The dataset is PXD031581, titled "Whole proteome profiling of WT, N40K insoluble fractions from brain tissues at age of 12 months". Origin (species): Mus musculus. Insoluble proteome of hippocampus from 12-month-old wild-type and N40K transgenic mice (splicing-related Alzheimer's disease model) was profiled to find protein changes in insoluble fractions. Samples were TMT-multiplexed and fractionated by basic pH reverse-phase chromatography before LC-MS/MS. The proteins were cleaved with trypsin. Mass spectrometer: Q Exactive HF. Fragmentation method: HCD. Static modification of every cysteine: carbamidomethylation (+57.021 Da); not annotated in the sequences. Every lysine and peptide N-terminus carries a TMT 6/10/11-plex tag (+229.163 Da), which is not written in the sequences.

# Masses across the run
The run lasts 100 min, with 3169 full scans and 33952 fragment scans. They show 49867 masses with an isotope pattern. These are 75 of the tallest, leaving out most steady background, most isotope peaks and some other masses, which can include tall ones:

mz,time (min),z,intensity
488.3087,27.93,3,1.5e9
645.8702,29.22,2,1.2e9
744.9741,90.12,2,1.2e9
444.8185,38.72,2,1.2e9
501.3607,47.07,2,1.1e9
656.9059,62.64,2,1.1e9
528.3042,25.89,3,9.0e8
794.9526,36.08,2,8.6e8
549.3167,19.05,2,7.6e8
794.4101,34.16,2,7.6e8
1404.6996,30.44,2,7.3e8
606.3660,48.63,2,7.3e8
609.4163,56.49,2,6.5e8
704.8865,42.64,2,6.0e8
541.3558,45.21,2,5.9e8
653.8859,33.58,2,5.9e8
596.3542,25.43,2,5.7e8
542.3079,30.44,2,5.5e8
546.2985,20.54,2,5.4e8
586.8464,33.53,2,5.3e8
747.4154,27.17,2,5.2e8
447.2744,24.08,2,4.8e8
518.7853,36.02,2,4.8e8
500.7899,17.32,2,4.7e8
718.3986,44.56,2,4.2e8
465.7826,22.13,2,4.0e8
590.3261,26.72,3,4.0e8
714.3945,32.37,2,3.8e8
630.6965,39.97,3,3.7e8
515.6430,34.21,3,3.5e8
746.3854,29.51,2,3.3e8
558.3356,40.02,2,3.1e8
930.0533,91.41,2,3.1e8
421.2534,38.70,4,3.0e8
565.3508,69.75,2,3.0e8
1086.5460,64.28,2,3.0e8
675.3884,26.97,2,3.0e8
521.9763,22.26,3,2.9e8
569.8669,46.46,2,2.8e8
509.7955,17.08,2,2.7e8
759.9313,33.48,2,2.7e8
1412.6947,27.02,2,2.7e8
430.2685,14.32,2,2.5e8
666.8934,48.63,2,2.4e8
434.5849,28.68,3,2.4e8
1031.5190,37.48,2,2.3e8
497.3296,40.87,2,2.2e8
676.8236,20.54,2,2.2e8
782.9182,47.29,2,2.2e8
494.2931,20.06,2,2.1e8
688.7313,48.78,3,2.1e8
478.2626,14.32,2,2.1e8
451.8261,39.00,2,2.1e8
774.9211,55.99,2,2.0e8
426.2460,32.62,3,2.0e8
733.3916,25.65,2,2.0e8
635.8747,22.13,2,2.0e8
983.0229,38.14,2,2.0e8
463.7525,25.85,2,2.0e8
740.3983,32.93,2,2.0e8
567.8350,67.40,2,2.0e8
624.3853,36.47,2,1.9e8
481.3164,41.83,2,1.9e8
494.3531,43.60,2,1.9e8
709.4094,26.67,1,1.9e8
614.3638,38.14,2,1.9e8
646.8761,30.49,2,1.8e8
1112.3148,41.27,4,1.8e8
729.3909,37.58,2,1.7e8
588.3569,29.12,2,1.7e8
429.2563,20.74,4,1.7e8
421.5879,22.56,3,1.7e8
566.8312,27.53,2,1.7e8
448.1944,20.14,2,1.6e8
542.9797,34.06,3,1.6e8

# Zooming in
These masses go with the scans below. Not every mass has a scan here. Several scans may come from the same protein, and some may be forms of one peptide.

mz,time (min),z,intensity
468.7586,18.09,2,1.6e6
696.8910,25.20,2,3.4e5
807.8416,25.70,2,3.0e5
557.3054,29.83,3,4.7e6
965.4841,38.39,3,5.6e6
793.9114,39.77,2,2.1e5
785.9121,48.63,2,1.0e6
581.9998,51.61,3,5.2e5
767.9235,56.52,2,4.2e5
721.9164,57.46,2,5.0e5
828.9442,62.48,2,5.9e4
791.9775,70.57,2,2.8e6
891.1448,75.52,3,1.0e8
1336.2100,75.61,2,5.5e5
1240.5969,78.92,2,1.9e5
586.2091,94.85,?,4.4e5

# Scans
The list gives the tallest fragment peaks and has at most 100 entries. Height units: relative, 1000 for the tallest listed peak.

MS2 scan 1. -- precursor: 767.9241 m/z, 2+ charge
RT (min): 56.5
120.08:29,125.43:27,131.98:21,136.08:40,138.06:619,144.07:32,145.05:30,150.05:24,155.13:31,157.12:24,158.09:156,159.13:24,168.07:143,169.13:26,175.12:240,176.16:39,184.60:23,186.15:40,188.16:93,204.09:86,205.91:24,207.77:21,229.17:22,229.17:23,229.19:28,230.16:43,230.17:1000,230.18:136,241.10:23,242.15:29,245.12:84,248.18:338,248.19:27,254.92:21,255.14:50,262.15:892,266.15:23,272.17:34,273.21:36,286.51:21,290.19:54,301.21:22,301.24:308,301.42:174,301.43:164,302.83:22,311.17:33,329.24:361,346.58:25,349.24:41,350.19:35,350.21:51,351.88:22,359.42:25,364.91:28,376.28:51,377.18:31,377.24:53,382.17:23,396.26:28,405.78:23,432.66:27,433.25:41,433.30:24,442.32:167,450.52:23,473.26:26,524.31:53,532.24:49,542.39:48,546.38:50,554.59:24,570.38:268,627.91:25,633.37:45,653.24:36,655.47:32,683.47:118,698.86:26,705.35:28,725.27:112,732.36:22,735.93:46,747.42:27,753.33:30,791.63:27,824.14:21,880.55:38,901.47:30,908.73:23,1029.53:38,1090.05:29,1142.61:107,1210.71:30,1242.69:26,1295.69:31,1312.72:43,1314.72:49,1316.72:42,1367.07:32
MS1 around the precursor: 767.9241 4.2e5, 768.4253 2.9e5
Identified fragments:
y1 +R 175.12
y2 +S 262.15
y3 +D 377.18
y6 +NLT 705.35
b1 +V 329.24
b2 +L 442.32
b3 +Q 570.38
b4 +L 683.47
y1-NH3 158.09
y2-NH3 245.12
y8-CH4SO 901.47
y9-CH4SO 1029.53
y10-CH4SO 1142.61
b6-CH4SO 880.55
a1 301.24
a3 542.39
a4 655.47
prec-CH4SO++ 735.93
intact tag 230.17
Assignment: VLQLM[Oxidation]NLTDSR
Assignment confidence: 0.90
From: Exportin-7 (Xpo7, Q9EPK7)

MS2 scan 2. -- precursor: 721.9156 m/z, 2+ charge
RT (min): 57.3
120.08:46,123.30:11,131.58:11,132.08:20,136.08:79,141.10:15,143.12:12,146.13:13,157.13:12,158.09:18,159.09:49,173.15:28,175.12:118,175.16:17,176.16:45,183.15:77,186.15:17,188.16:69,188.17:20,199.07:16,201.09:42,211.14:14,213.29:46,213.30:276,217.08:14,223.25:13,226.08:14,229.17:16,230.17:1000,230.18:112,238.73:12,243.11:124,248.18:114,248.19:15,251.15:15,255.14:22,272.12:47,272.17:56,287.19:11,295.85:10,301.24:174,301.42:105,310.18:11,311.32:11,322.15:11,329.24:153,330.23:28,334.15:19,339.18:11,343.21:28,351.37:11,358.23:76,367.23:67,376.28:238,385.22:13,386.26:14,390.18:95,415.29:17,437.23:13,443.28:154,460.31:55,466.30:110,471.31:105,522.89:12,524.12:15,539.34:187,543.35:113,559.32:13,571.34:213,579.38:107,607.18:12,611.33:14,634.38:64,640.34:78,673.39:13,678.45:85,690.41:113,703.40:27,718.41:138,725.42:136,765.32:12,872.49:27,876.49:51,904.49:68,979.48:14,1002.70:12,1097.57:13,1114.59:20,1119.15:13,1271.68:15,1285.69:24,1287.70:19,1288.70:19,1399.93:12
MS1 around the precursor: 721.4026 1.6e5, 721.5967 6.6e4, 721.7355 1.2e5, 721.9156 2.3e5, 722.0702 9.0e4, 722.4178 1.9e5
Identified fragments:
y1 +K 376.28
y2 +Y 539.34
y3 +W 725.42
y4 +F 872.49
y6 +NQ 1114.59
b1 +V 329.24
b2 +N 443.28
b3 +Q 571.34
b4 +F 718.41
b5 +W 904.49
y6-NH3 1097.57
a1 301.24
a2 415.29
a3 543.35
a4 690.41
a5 876.49
int. NQF 390.18
immonium F 120.08
immonium Y 136.08
immonium W 159.09
intact tag 230.17
Assignment: VNQFWYK
Assignment confidence: 0.99
From: Crooked neck-like protein 1 (Crnkl1, P63154)

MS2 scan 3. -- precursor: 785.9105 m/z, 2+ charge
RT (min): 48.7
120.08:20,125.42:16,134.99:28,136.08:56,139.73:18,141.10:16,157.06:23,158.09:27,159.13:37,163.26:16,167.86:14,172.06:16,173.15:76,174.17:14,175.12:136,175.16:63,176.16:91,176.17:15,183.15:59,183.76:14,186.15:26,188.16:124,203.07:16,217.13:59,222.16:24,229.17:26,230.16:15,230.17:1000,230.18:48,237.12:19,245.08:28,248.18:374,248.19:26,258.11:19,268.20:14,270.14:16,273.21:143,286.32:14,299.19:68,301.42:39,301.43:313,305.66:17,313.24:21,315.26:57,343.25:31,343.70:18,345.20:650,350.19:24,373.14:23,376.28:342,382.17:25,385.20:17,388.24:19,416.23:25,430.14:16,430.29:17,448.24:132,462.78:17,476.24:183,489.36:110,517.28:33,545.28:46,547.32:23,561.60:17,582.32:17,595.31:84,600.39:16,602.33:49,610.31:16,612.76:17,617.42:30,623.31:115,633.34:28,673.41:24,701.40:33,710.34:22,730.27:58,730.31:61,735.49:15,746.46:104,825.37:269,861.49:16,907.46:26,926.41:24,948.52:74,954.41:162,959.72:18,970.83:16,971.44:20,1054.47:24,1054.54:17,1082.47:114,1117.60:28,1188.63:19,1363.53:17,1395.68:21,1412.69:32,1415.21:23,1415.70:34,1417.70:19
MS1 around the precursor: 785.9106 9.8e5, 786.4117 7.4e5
Identified fragments:
y1 +K 376.28
y2 +L 489.36
y3 +Q 617.42
y4 +E 746.46
y5 +D 861.49
y6 +S 948.52
b1 +D 345.20
b2 +M 476.24
b3 +F 623.31
b4 +S 710.34
b5 +D 825.37
b6 +E 954.41
b7 +Q 1082.47
y3-NH3 600.39
a2 448.24
a3 595.31
a6 926.41
a7 1054.47
int. DEQ 373.14
immonium F 120.08
intact tag 230.17
Assignment: DMFSDEQLK
Assignment confidence: 0.90
From: Rho guanine nucleotide exchange factor 9 (Arhgef9, Q3UTH8)

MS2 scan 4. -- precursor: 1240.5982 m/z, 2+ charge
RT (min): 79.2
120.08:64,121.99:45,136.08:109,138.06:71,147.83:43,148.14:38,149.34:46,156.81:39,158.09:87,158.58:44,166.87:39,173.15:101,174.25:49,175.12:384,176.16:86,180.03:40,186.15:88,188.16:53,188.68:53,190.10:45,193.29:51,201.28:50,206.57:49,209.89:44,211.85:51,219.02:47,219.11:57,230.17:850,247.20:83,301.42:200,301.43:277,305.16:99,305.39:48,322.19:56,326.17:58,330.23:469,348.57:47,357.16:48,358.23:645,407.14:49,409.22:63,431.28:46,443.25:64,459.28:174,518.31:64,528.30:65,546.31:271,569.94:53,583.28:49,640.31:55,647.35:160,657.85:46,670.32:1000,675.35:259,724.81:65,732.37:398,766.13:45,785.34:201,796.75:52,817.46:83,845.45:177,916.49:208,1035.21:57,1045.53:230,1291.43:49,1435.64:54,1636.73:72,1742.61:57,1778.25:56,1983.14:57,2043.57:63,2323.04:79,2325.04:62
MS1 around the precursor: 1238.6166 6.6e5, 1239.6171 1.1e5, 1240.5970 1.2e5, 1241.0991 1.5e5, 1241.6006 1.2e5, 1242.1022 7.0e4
Identified fragments:
y1 +R 175.12
y2 +F 322.19
y3 +S 409.22
y5 +SS 583.28
y6 +S 670.32
y7 +D 785.34
y12 1435.64
b1 +Q 358.23
b2 +T 459.28
b3 +S 546.31
b4 +E 675.35
b5 +G 732.37
b6 +L 845.45
b7 +A 916.49
b8 +E 1045.53
y1-NH3 158.09
y2-NH3 305.16
b3-H2O 528.30
a1 330.23
a2 431.28
a3 518.31
a4 647.35
a6 817.46
int. TLID 443.25
immonium F 120.08
immonium Y 136.08
intact tag 230.17
Assignment: QTSEGLAEYCTLIDSSSSFR
Assignment confidence: 0.99
From: CRK SH3-binding GNRP (Rapgef1, Q3UHC1)

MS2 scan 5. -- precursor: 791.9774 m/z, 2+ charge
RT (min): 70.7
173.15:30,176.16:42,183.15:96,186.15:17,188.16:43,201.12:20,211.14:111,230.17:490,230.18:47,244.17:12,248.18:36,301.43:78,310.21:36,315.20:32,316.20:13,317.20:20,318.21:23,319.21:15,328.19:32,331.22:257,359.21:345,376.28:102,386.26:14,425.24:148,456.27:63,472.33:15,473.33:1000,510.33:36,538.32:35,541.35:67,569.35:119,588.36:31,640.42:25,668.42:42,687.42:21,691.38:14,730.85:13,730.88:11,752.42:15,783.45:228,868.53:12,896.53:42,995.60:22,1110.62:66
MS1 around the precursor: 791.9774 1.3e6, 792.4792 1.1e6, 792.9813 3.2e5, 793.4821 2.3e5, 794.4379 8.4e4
Identified fragments:
y1 +K 376.28
y2 +P 473.33
y3 +D 588.36
y4 +V 687.42
b1 +E 359.21
b2 +P 456.27
b3 +L 569.35
b4 +V 668.42
b5 +D 783.45
b6 +I 896.53
b7 +V 995.60
b8 +D 1110.62
a1 331.22
a3 541.35
a4 640.42
a6 868.53
int. PL-CO 183.15
int. PL 211.14
int. PLV 310.21
int. LVD 328.19
int. PLVD 425.24
int. PLVDI 538.32
intact tag 230.17
Assignment: EPLVDIVDPK
Assignment confidence: 0.99
From: Protein arginine N-methyltransferase 8 (Prmt8, Q6PAK3)

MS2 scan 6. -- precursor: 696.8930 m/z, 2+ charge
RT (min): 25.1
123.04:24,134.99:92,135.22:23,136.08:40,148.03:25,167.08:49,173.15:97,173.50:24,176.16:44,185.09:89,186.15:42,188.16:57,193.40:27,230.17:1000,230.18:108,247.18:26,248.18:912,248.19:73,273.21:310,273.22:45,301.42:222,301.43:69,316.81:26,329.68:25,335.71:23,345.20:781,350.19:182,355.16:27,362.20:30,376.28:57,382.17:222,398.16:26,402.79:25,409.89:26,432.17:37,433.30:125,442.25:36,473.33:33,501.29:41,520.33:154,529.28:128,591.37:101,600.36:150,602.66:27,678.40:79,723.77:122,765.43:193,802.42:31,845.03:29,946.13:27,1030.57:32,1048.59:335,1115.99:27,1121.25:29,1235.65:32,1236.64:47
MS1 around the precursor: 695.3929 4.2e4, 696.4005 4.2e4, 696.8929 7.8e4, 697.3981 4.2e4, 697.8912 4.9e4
Identified fragments:
y1 +K 376.28
y2 +G 433.30
y3 +S 520.33
y4 +A 591.37
y5 +S 678.40
y6 +S 765.43
y9 +PSV 1048.59
b1 +D 345.20
b2 +P 442.25
b3 +S 529.28
b6 +VSS 802.42
y9-H2O 1030.57
a3 501.29
intact tag 230.17
Assignment: DPSVSSASGK
Assignment confidence: 0.99
From: CRK SH3-binding GNRP (Rapgef1, Q3UHC1)

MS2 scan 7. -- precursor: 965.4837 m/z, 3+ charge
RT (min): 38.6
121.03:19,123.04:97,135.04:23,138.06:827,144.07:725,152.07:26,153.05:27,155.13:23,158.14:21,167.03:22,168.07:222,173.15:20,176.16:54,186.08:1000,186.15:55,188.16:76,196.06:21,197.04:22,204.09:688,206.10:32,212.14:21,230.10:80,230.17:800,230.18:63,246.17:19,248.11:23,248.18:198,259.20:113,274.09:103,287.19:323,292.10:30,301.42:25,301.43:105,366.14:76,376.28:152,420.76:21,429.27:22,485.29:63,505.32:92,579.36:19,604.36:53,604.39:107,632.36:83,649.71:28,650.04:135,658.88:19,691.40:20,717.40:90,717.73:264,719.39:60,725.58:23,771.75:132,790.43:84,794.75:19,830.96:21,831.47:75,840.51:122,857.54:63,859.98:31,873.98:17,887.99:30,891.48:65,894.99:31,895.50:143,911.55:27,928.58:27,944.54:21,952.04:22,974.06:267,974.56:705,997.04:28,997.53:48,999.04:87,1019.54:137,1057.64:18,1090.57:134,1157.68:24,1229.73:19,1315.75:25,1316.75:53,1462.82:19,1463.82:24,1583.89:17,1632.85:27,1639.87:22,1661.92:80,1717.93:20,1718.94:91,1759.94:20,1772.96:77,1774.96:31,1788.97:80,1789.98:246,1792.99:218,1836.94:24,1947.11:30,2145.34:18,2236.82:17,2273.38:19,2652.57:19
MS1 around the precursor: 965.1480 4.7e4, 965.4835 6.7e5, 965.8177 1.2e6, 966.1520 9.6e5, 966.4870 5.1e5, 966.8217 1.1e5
Identified fragments:
y1 +K 376.28
y2 +E 505.32
y3 +V 604.39
y5 +PR 857.54
y5++ 429.27
y6 +A 928.58
y8 +TQ 1157.68
y10 +SA 1315.75
y11 +F 1462.82
y13++ +PT 830.96
b1 +G 287.19
b3 +PT 485.29
b4 +F 632.36
b5 +S 719.39
b6 +A 790.43
b7 +T 891.48
b8 +Q 1019.54
b9 +A 1090.57
y5-NH3 840.51
y5-NH3++ 420.76
y6-NH3 911.55
a1 259.20
a4 604.36
a5 691.40
oxonium HexNAc fragment 138.06
oxonium HexNAc fragment 144.07
oxonium HexNAc-2H2O 168.07
oxonium HexNAc-H2O 186.08
oxonium HexNAc 204.09
oxonium NeuAc-H2O 274.09
oxonium NeuAc 292.10
oxonium HexHexNAc 366.14
Y0+++ 649.71
Y1+++ 717.40
Y0++ 974.06
Y0 1947.11
intact tag 230.17
y11 iso1 1463.82
Assignment: GPTFSATQAPRVEK plus O-linked sugar of composition HexNAc1Hex1NeuAc2 (+947.323 Da), site not determined
Assignment confidence: 0.90
From: GDNF family receptor alpha-2 (Gfra2, O08842)

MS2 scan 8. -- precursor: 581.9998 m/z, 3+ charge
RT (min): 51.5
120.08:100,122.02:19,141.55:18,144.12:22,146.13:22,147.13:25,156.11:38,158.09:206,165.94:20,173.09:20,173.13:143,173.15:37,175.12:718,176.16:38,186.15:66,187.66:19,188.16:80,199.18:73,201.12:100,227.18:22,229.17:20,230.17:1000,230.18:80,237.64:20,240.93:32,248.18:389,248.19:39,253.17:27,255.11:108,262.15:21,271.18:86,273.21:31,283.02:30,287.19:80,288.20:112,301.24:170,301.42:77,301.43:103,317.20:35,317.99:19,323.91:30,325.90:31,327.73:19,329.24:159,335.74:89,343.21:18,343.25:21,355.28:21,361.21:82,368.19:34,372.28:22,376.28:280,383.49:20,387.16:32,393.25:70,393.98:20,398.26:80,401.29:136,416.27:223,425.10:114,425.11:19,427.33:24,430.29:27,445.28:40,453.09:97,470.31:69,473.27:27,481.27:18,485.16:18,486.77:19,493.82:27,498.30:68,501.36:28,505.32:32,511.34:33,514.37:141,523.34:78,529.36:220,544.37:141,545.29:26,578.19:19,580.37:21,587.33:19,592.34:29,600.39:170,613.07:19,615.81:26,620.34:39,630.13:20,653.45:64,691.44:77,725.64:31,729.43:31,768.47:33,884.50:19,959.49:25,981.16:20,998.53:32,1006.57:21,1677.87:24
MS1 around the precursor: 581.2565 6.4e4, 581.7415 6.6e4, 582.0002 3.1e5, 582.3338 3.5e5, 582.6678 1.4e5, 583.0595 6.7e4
Identified fragments:
y1 +R 175.12
y2 +I 288.20
y3 +I 401.29
y4 +L 514.37
y5++ +R 335.74
y6++ +D 393.25
b1 +V 329.24
b2 +S 416.27
b3 +L 529.36
b4 +A 600.39
b5 +E 729.43
b7 +DD 959.49
b9++ +DR 615.81
y1-NH3 158.09
y2-NH3 271.18
y5-NH3 653.45
y6-NH3 768.47
y8-NH3 998.53
b2-H2O 398.26
b3-H2O 511.34
a1 301.24
a3 501.36
int. DDR 387.16
int. DRLI 498.30
intact tag 230.17
Assignment: VSLAEDDDRLIIR
Assignment confidence: 0.99
From: Seizure protein 6 (Sez6, Q7TSK2)

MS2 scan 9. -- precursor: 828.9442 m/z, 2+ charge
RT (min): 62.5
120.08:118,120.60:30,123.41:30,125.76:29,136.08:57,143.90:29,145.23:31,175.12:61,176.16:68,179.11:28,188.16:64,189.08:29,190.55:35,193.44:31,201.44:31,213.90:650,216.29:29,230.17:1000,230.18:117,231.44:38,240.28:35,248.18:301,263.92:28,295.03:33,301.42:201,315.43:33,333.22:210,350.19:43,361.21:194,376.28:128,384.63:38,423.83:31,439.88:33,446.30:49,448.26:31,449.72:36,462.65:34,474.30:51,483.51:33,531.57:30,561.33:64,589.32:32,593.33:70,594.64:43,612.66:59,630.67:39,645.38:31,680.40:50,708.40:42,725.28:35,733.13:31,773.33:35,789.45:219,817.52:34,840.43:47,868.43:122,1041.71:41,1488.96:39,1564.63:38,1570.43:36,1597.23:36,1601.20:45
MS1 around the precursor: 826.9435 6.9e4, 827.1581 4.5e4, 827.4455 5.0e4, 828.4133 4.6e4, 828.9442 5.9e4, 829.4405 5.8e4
Identified fragments:
y1 +K 376.28
y3 +CG 593.33
y5 +PV 789.45
b1 +M 361.21
b2 +I 474.30
b3 +S 561.33
b4 +F 708.40
b5 +C 868.43
a1 333.22
a2 446.30
a4 680.40
a5 840.43
immonium F 120.08
intact tag 230.17
Assignment: MISFCPVCGK
Assignment confidence: 0.90
From: Serine/threonine-protein kinase VRK3 (Vrk3, Q8K3G5)

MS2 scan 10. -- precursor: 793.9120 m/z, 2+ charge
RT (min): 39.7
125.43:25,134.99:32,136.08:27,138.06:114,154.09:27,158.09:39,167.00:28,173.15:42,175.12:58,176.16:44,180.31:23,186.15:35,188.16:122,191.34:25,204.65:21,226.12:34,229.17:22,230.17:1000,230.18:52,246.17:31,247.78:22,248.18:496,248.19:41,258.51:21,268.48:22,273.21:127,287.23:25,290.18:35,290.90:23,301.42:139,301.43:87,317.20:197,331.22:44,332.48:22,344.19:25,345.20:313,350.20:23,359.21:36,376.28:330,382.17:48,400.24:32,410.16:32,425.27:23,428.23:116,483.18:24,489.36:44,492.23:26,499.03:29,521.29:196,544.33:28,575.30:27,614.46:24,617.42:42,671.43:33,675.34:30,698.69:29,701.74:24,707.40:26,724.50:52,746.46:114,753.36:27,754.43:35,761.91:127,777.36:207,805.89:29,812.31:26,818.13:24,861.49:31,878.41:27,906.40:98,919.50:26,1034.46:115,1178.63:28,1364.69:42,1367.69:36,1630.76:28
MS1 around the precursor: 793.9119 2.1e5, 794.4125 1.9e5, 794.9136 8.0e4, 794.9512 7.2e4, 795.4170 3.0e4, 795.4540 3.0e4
Against scan 3, the neutral mass is about 16.00 Da heavier. The peaks in common include scan 3's b1, y1, y2, y3, y4 and y5. Shifted by that mass: scan 3's b2 to 492.23.
Identified fragments:
y1 +K 376.28
y2 +L 489.36
y3 +Q 617.42
y4 +E 746.46
y5 +D 861.49
b1 +D 345.20
b2 +M[Oxidation] 492.23
y8-CH4SO 1178.63
b2-CH4SO 428.23
b3-CH4SO 575.30
b5-CH4SO 777.36
b6-CH4SO 906.40
b7-CH4SO 1034.46
a1 317.20
prec-CH4SO++ 761.91
intact tag 230.17
Assignment: DM[Oxidation]FSDEQLK
Assignment confidence: 0.99
From: Rho guanine nucleotide exchange factor 9 (Arhgef9, Q3UTH8)

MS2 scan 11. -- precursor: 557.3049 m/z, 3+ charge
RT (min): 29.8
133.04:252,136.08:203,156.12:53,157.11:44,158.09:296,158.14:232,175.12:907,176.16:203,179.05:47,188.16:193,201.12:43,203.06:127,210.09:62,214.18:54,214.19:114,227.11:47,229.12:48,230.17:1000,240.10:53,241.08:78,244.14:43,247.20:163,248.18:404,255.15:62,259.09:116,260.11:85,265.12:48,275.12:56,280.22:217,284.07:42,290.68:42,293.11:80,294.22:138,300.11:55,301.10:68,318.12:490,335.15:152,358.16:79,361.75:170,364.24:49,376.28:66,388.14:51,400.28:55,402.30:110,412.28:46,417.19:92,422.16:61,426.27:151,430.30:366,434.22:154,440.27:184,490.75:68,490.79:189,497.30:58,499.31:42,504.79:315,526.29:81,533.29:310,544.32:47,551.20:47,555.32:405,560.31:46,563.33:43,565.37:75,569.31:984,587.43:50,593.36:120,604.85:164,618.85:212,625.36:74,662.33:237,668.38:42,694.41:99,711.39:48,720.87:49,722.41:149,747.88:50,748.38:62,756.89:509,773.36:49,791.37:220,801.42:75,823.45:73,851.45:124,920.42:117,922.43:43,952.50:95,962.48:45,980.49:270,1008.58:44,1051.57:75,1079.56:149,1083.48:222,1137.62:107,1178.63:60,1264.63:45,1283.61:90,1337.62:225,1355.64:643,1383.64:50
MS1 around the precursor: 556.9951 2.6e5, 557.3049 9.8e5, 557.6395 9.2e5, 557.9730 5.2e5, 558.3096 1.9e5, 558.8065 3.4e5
Identified fragments:
y1 +R 175.12
y2 +C 335.15
y3 +V 434.22
y4 +V 533.29
y5 +E 662.33
y6 +E 791.37
y7 +E 920.42
y8 +Y 1083.48
b1 +K 587.43
b1++ 294.22
b3++ +YE 440.27
b4 +E 1008.58
b4++ 504.79
b5 +E 1137.62
b5++ 569.31
b6++ +V 618.85
b7++ +V 668.38
y1-H2O 157.11
y1-NH3 158.09
y2-NH3 318.12
y3-NH3 417.19
y6-H2O 773.36
b5-H2O++ 560.31
int. EEV 358.16
int. EEE 388.14
int. YEE 422.16
int. YEEE 551.20
immonium C(cam) 133.04
immonium Y 136.08
intact tag 230.17
Assignment: KYEEEVVCR
Assignment confidence: 0.99

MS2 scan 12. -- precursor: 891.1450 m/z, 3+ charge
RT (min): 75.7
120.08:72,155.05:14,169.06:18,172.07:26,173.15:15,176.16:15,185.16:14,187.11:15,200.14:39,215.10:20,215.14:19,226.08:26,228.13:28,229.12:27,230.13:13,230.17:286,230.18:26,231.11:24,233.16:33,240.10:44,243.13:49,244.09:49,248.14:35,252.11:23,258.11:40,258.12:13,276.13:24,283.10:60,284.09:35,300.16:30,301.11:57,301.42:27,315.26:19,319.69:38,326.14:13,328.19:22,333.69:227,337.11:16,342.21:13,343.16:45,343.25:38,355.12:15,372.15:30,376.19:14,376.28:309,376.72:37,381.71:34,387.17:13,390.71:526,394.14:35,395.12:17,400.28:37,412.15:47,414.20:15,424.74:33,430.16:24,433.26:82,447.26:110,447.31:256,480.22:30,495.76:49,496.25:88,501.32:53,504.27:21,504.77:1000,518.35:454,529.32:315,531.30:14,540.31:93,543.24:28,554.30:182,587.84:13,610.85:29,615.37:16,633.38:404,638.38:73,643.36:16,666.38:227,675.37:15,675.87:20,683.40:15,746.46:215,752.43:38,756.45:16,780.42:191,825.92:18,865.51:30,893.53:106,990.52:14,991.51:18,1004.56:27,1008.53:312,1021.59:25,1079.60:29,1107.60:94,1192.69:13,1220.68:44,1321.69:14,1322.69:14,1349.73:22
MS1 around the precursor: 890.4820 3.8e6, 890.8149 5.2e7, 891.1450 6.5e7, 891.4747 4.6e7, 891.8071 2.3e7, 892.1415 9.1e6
Identified fragments:
y1 +K 376.28
y7++ 540.31
b1 +L 343.25
b2 +G 400.28
b3 +E 529.32
b4 +H 666.38
b4++ 333.69
b5 +N 780.42
b5++ 390.71
b6++ +I 447.26
b7 +D 1008.53
b7++ 504.77
b8 +V 1107.60
b8++ 554.30
b9 +L 1220.68
b9++ 610.85
b10 +E 1349.73
b10++ 675.37
y7-H2O++ 531.30
b5-H2O++ 381.71
b7-H2O 990.52
b7-NH3 991.51
b7-H2O++ 495.76
b7-NH3++ 496.25
a1 315.26
a3 501.32
a4 638.38
a5 752.43
a8 1079.60
a9 1192.69
int. DV-CO 187.11
int. NI-CO 200.14
int. DV 215.10
int. LE-CO 215.14
int. EGG-H2O 226.08
int. NI 228.13
int. ID 229.12
int. EQ-H2O 240.10
int. LE 243.13
int. EGG 244.09
int. QF-CO 248.14
int. HN 252.11
int. EQ 258.11
int. QF 276.13
int. LEG 300.16
int. IDV 328.19
int. VLE 342.21
int. NID 343.16
int. GGEQ 372.15
int. FID 376.19
int. HNID 480.22
immonium F 120.08
intact tag 230.17
b10++ iso1 675.87
Assignment: LGEHNIDVLEGGEQFIDAEK
Assignment confidence: 0.90
From: RIKEN cDNA 1810009J06 gene (1810009J06Rik, Q9CPN7)

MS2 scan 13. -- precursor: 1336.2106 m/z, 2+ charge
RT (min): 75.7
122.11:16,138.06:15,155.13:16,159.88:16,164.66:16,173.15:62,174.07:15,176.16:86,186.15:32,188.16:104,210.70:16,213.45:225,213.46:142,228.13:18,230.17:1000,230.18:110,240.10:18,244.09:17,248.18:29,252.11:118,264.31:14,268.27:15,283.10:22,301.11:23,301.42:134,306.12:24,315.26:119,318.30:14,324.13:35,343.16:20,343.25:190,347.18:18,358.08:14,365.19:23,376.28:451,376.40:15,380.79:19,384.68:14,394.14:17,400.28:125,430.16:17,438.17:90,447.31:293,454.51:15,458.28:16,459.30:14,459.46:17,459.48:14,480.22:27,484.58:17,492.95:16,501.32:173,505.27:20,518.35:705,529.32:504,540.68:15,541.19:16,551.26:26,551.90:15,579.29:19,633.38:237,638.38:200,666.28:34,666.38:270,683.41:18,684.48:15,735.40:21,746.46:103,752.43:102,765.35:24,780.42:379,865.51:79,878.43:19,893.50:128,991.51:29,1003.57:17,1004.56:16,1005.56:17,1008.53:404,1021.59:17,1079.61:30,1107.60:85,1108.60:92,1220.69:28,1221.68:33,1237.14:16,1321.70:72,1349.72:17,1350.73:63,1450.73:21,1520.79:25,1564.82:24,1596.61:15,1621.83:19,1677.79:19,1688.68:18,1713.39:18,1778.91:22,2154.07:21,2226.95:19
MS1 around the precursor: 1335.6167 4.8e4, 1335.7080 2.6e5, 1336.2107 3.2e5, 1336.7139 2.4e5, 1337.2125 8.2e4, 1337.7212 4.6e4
The same neutral mass as scan 12, in a different charge state and at about the same time. Recurring here: that scan's b3, b4, b5, b7, b8, b9, b10 and y1.
Identified fragments:
y1 +K 376.28
y14 1778.91
b1 +L 343.25
b2 +G 400.28
b3 +E 529.32
b4 +H 666.38
b5 +N 780.42
b6 +I 893.50
b7 +D 1008.53
b8 +V 1107.60
b9 +L 1220.69
b10 +E 1349.72
b7-NH3 991.51
a1 315.26
a3 501.32
a4 638.38
a5 752.43
a6 865.51
a8 1079.61
int. EGG 244.09
int. GEH-H2O 306.12
int. GEH 324.13
int. NID 343.16
int. HNI 365.19
int. GEHN 438.17
int. HNID 480.22
intact tag 230.17
b8 iso1 1108.60
b9 iso1 1221.68
Assignment: LGEHNIDVLEGGEQFIDAEK
Assignment confidence: 0.98
From: RIKEN cDNA 1810009J06 gene (1810009J06Rik, Q9CPN7)

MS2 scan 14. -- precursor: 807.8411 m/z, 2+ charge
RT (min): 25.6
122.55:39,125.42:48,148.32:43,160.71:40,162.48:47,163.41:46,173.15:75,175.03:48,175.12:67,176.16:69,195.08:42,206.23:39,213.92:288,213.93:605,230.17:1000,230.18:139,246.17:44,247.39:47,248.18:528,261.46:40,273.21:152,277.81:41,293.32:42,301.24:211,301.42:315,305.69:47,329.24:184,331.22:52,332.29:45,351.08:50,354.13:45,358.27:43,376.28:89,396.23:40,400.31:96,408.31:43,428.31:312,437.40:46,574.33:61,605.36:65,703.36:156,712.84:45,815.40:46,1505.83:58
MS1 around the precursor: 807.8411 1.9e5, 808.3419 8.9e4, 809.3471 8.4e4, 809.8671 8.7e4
Identified fragments: -
Assignment: not identified

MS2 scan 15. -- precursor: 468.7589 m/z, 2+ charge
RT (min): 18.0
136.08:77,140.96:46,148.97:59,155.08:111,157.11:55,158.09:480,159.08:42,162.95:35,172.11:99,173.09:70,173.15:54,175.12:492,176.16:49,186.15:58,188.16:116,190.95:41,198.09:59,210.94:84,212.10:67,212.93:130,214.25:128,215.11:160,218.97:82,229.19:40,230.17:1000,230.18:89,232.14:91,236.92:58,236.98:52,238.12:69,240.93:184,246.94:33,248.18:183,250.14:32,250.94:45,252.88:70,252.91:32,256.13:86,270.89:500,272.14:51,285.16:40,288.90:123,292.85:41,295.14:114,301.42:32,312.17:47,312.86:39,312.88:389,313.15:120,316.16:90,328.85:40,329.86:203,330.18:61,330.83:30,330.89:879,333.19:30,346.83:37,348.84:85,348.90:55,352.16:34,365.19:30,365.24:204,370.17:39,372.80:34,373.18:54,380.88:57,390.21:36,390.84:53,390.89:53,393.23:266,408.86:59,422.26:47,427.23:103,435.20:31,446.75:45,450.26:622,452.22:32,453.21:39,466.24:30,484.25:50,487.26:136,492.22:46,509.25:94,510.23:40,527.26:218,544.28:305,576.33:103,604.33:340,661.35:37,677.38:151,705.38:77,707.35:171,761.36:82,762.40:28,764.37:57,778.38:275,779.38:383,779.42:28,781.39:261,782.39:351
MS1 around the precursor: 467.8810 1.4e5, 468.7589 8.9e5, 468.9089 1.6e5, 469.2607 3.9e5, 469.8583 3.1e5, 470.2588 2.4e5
Identified fragments:
y1 +R 175.12
y2 +G 232.14
y3 +T 333.19
y4 +G 390.21
y5 +P 487.26
y6 +G 544.28
b1 +Y 393.23
b2 +G 450.26
b4 +PG 604.33
b5 +T 705.38
b6 +G 762.40
y1-H2O 157.11
y1-NH3 158.09
y2-NH3 215.11
y3-NH3 316.16
y4-NH3 373.18
y6-NH3 527.26
a1 365.24
a2 422.26
a4 576.33
a5 677.38
int. GPG 212.10
int. PGT-H2O 238.12
int. PGT 256.13
int. GPGT 313.15
immonium Y 136.08
intact tag 230.17
Assignment: YGPGTGR
Assignment confidence: 0.99
From: Lysyl oxidase homolog 3 (Loxl3, Q9Z175)

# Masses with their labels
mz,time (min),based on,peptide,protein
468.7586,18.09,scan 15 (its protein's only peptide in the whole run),YGPGTGR,Loxl3 (rests on one peptide)
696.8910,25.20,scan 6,DPSVSSASGK,Rapgef1
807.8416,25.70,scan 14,unknown,-
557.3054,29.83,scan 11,KYEEEVVCR,-
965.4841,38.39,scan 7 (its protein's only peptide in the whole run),GPTFSATQAPRVEK with O-linked sugar of composition HexNAc1Hex1NeuAc2 (+947.323 Da); the site is not settled,Gfra2 (rests on one peptide)
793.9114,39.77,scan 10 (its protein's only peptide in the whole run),DM[Oxidation]FSDEQLK,Arhgef9 (rests on one peptide)
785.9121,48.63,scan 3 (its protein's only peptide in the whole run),DMFSDEQLK,Arhgef9 (rests on one peptide)
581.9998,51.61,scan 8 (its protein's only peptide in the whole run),VSLAEDDDRLIIR,Sez6 (rests on one peptide)
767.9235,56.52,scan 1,VLQLM[Oxidation]NLTDSR,Xpo7
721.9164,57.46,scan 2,VNQFWYK,Crnkl1
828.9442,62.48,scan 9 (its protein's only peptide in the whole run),MISFCPVCGK,Vrk3 (rests on one peptide)
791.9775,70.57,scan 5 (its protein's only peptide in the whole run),EPLVDIVDPK,Prmt8 (rests on one peptide)
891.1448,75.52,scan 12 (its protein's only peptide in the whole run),LGEHNIDVLEGGEQFIDAEK,RIKEN cDNA 1810009J06 gene (Q9CPN7) (rests on one peptide)
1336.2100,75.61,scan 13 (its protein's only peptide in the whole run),LGEHNIDVLEGGEQFIDAEK,RIKEN cDNA 1810009J06 gene (Q9CPN7) (rests on one peptide)
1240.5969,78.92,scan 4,QTSEGLAEYCTLIDSSSSFR,Rapgef1
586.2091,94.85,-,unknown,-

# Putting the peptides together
- Scans 4 and 6: 2 peptides of CRK SH3-binding GNRP (Rapgef1, Q3UHC1). These scans cover residues 778-787 and 1096-1115 of its 1224 residues.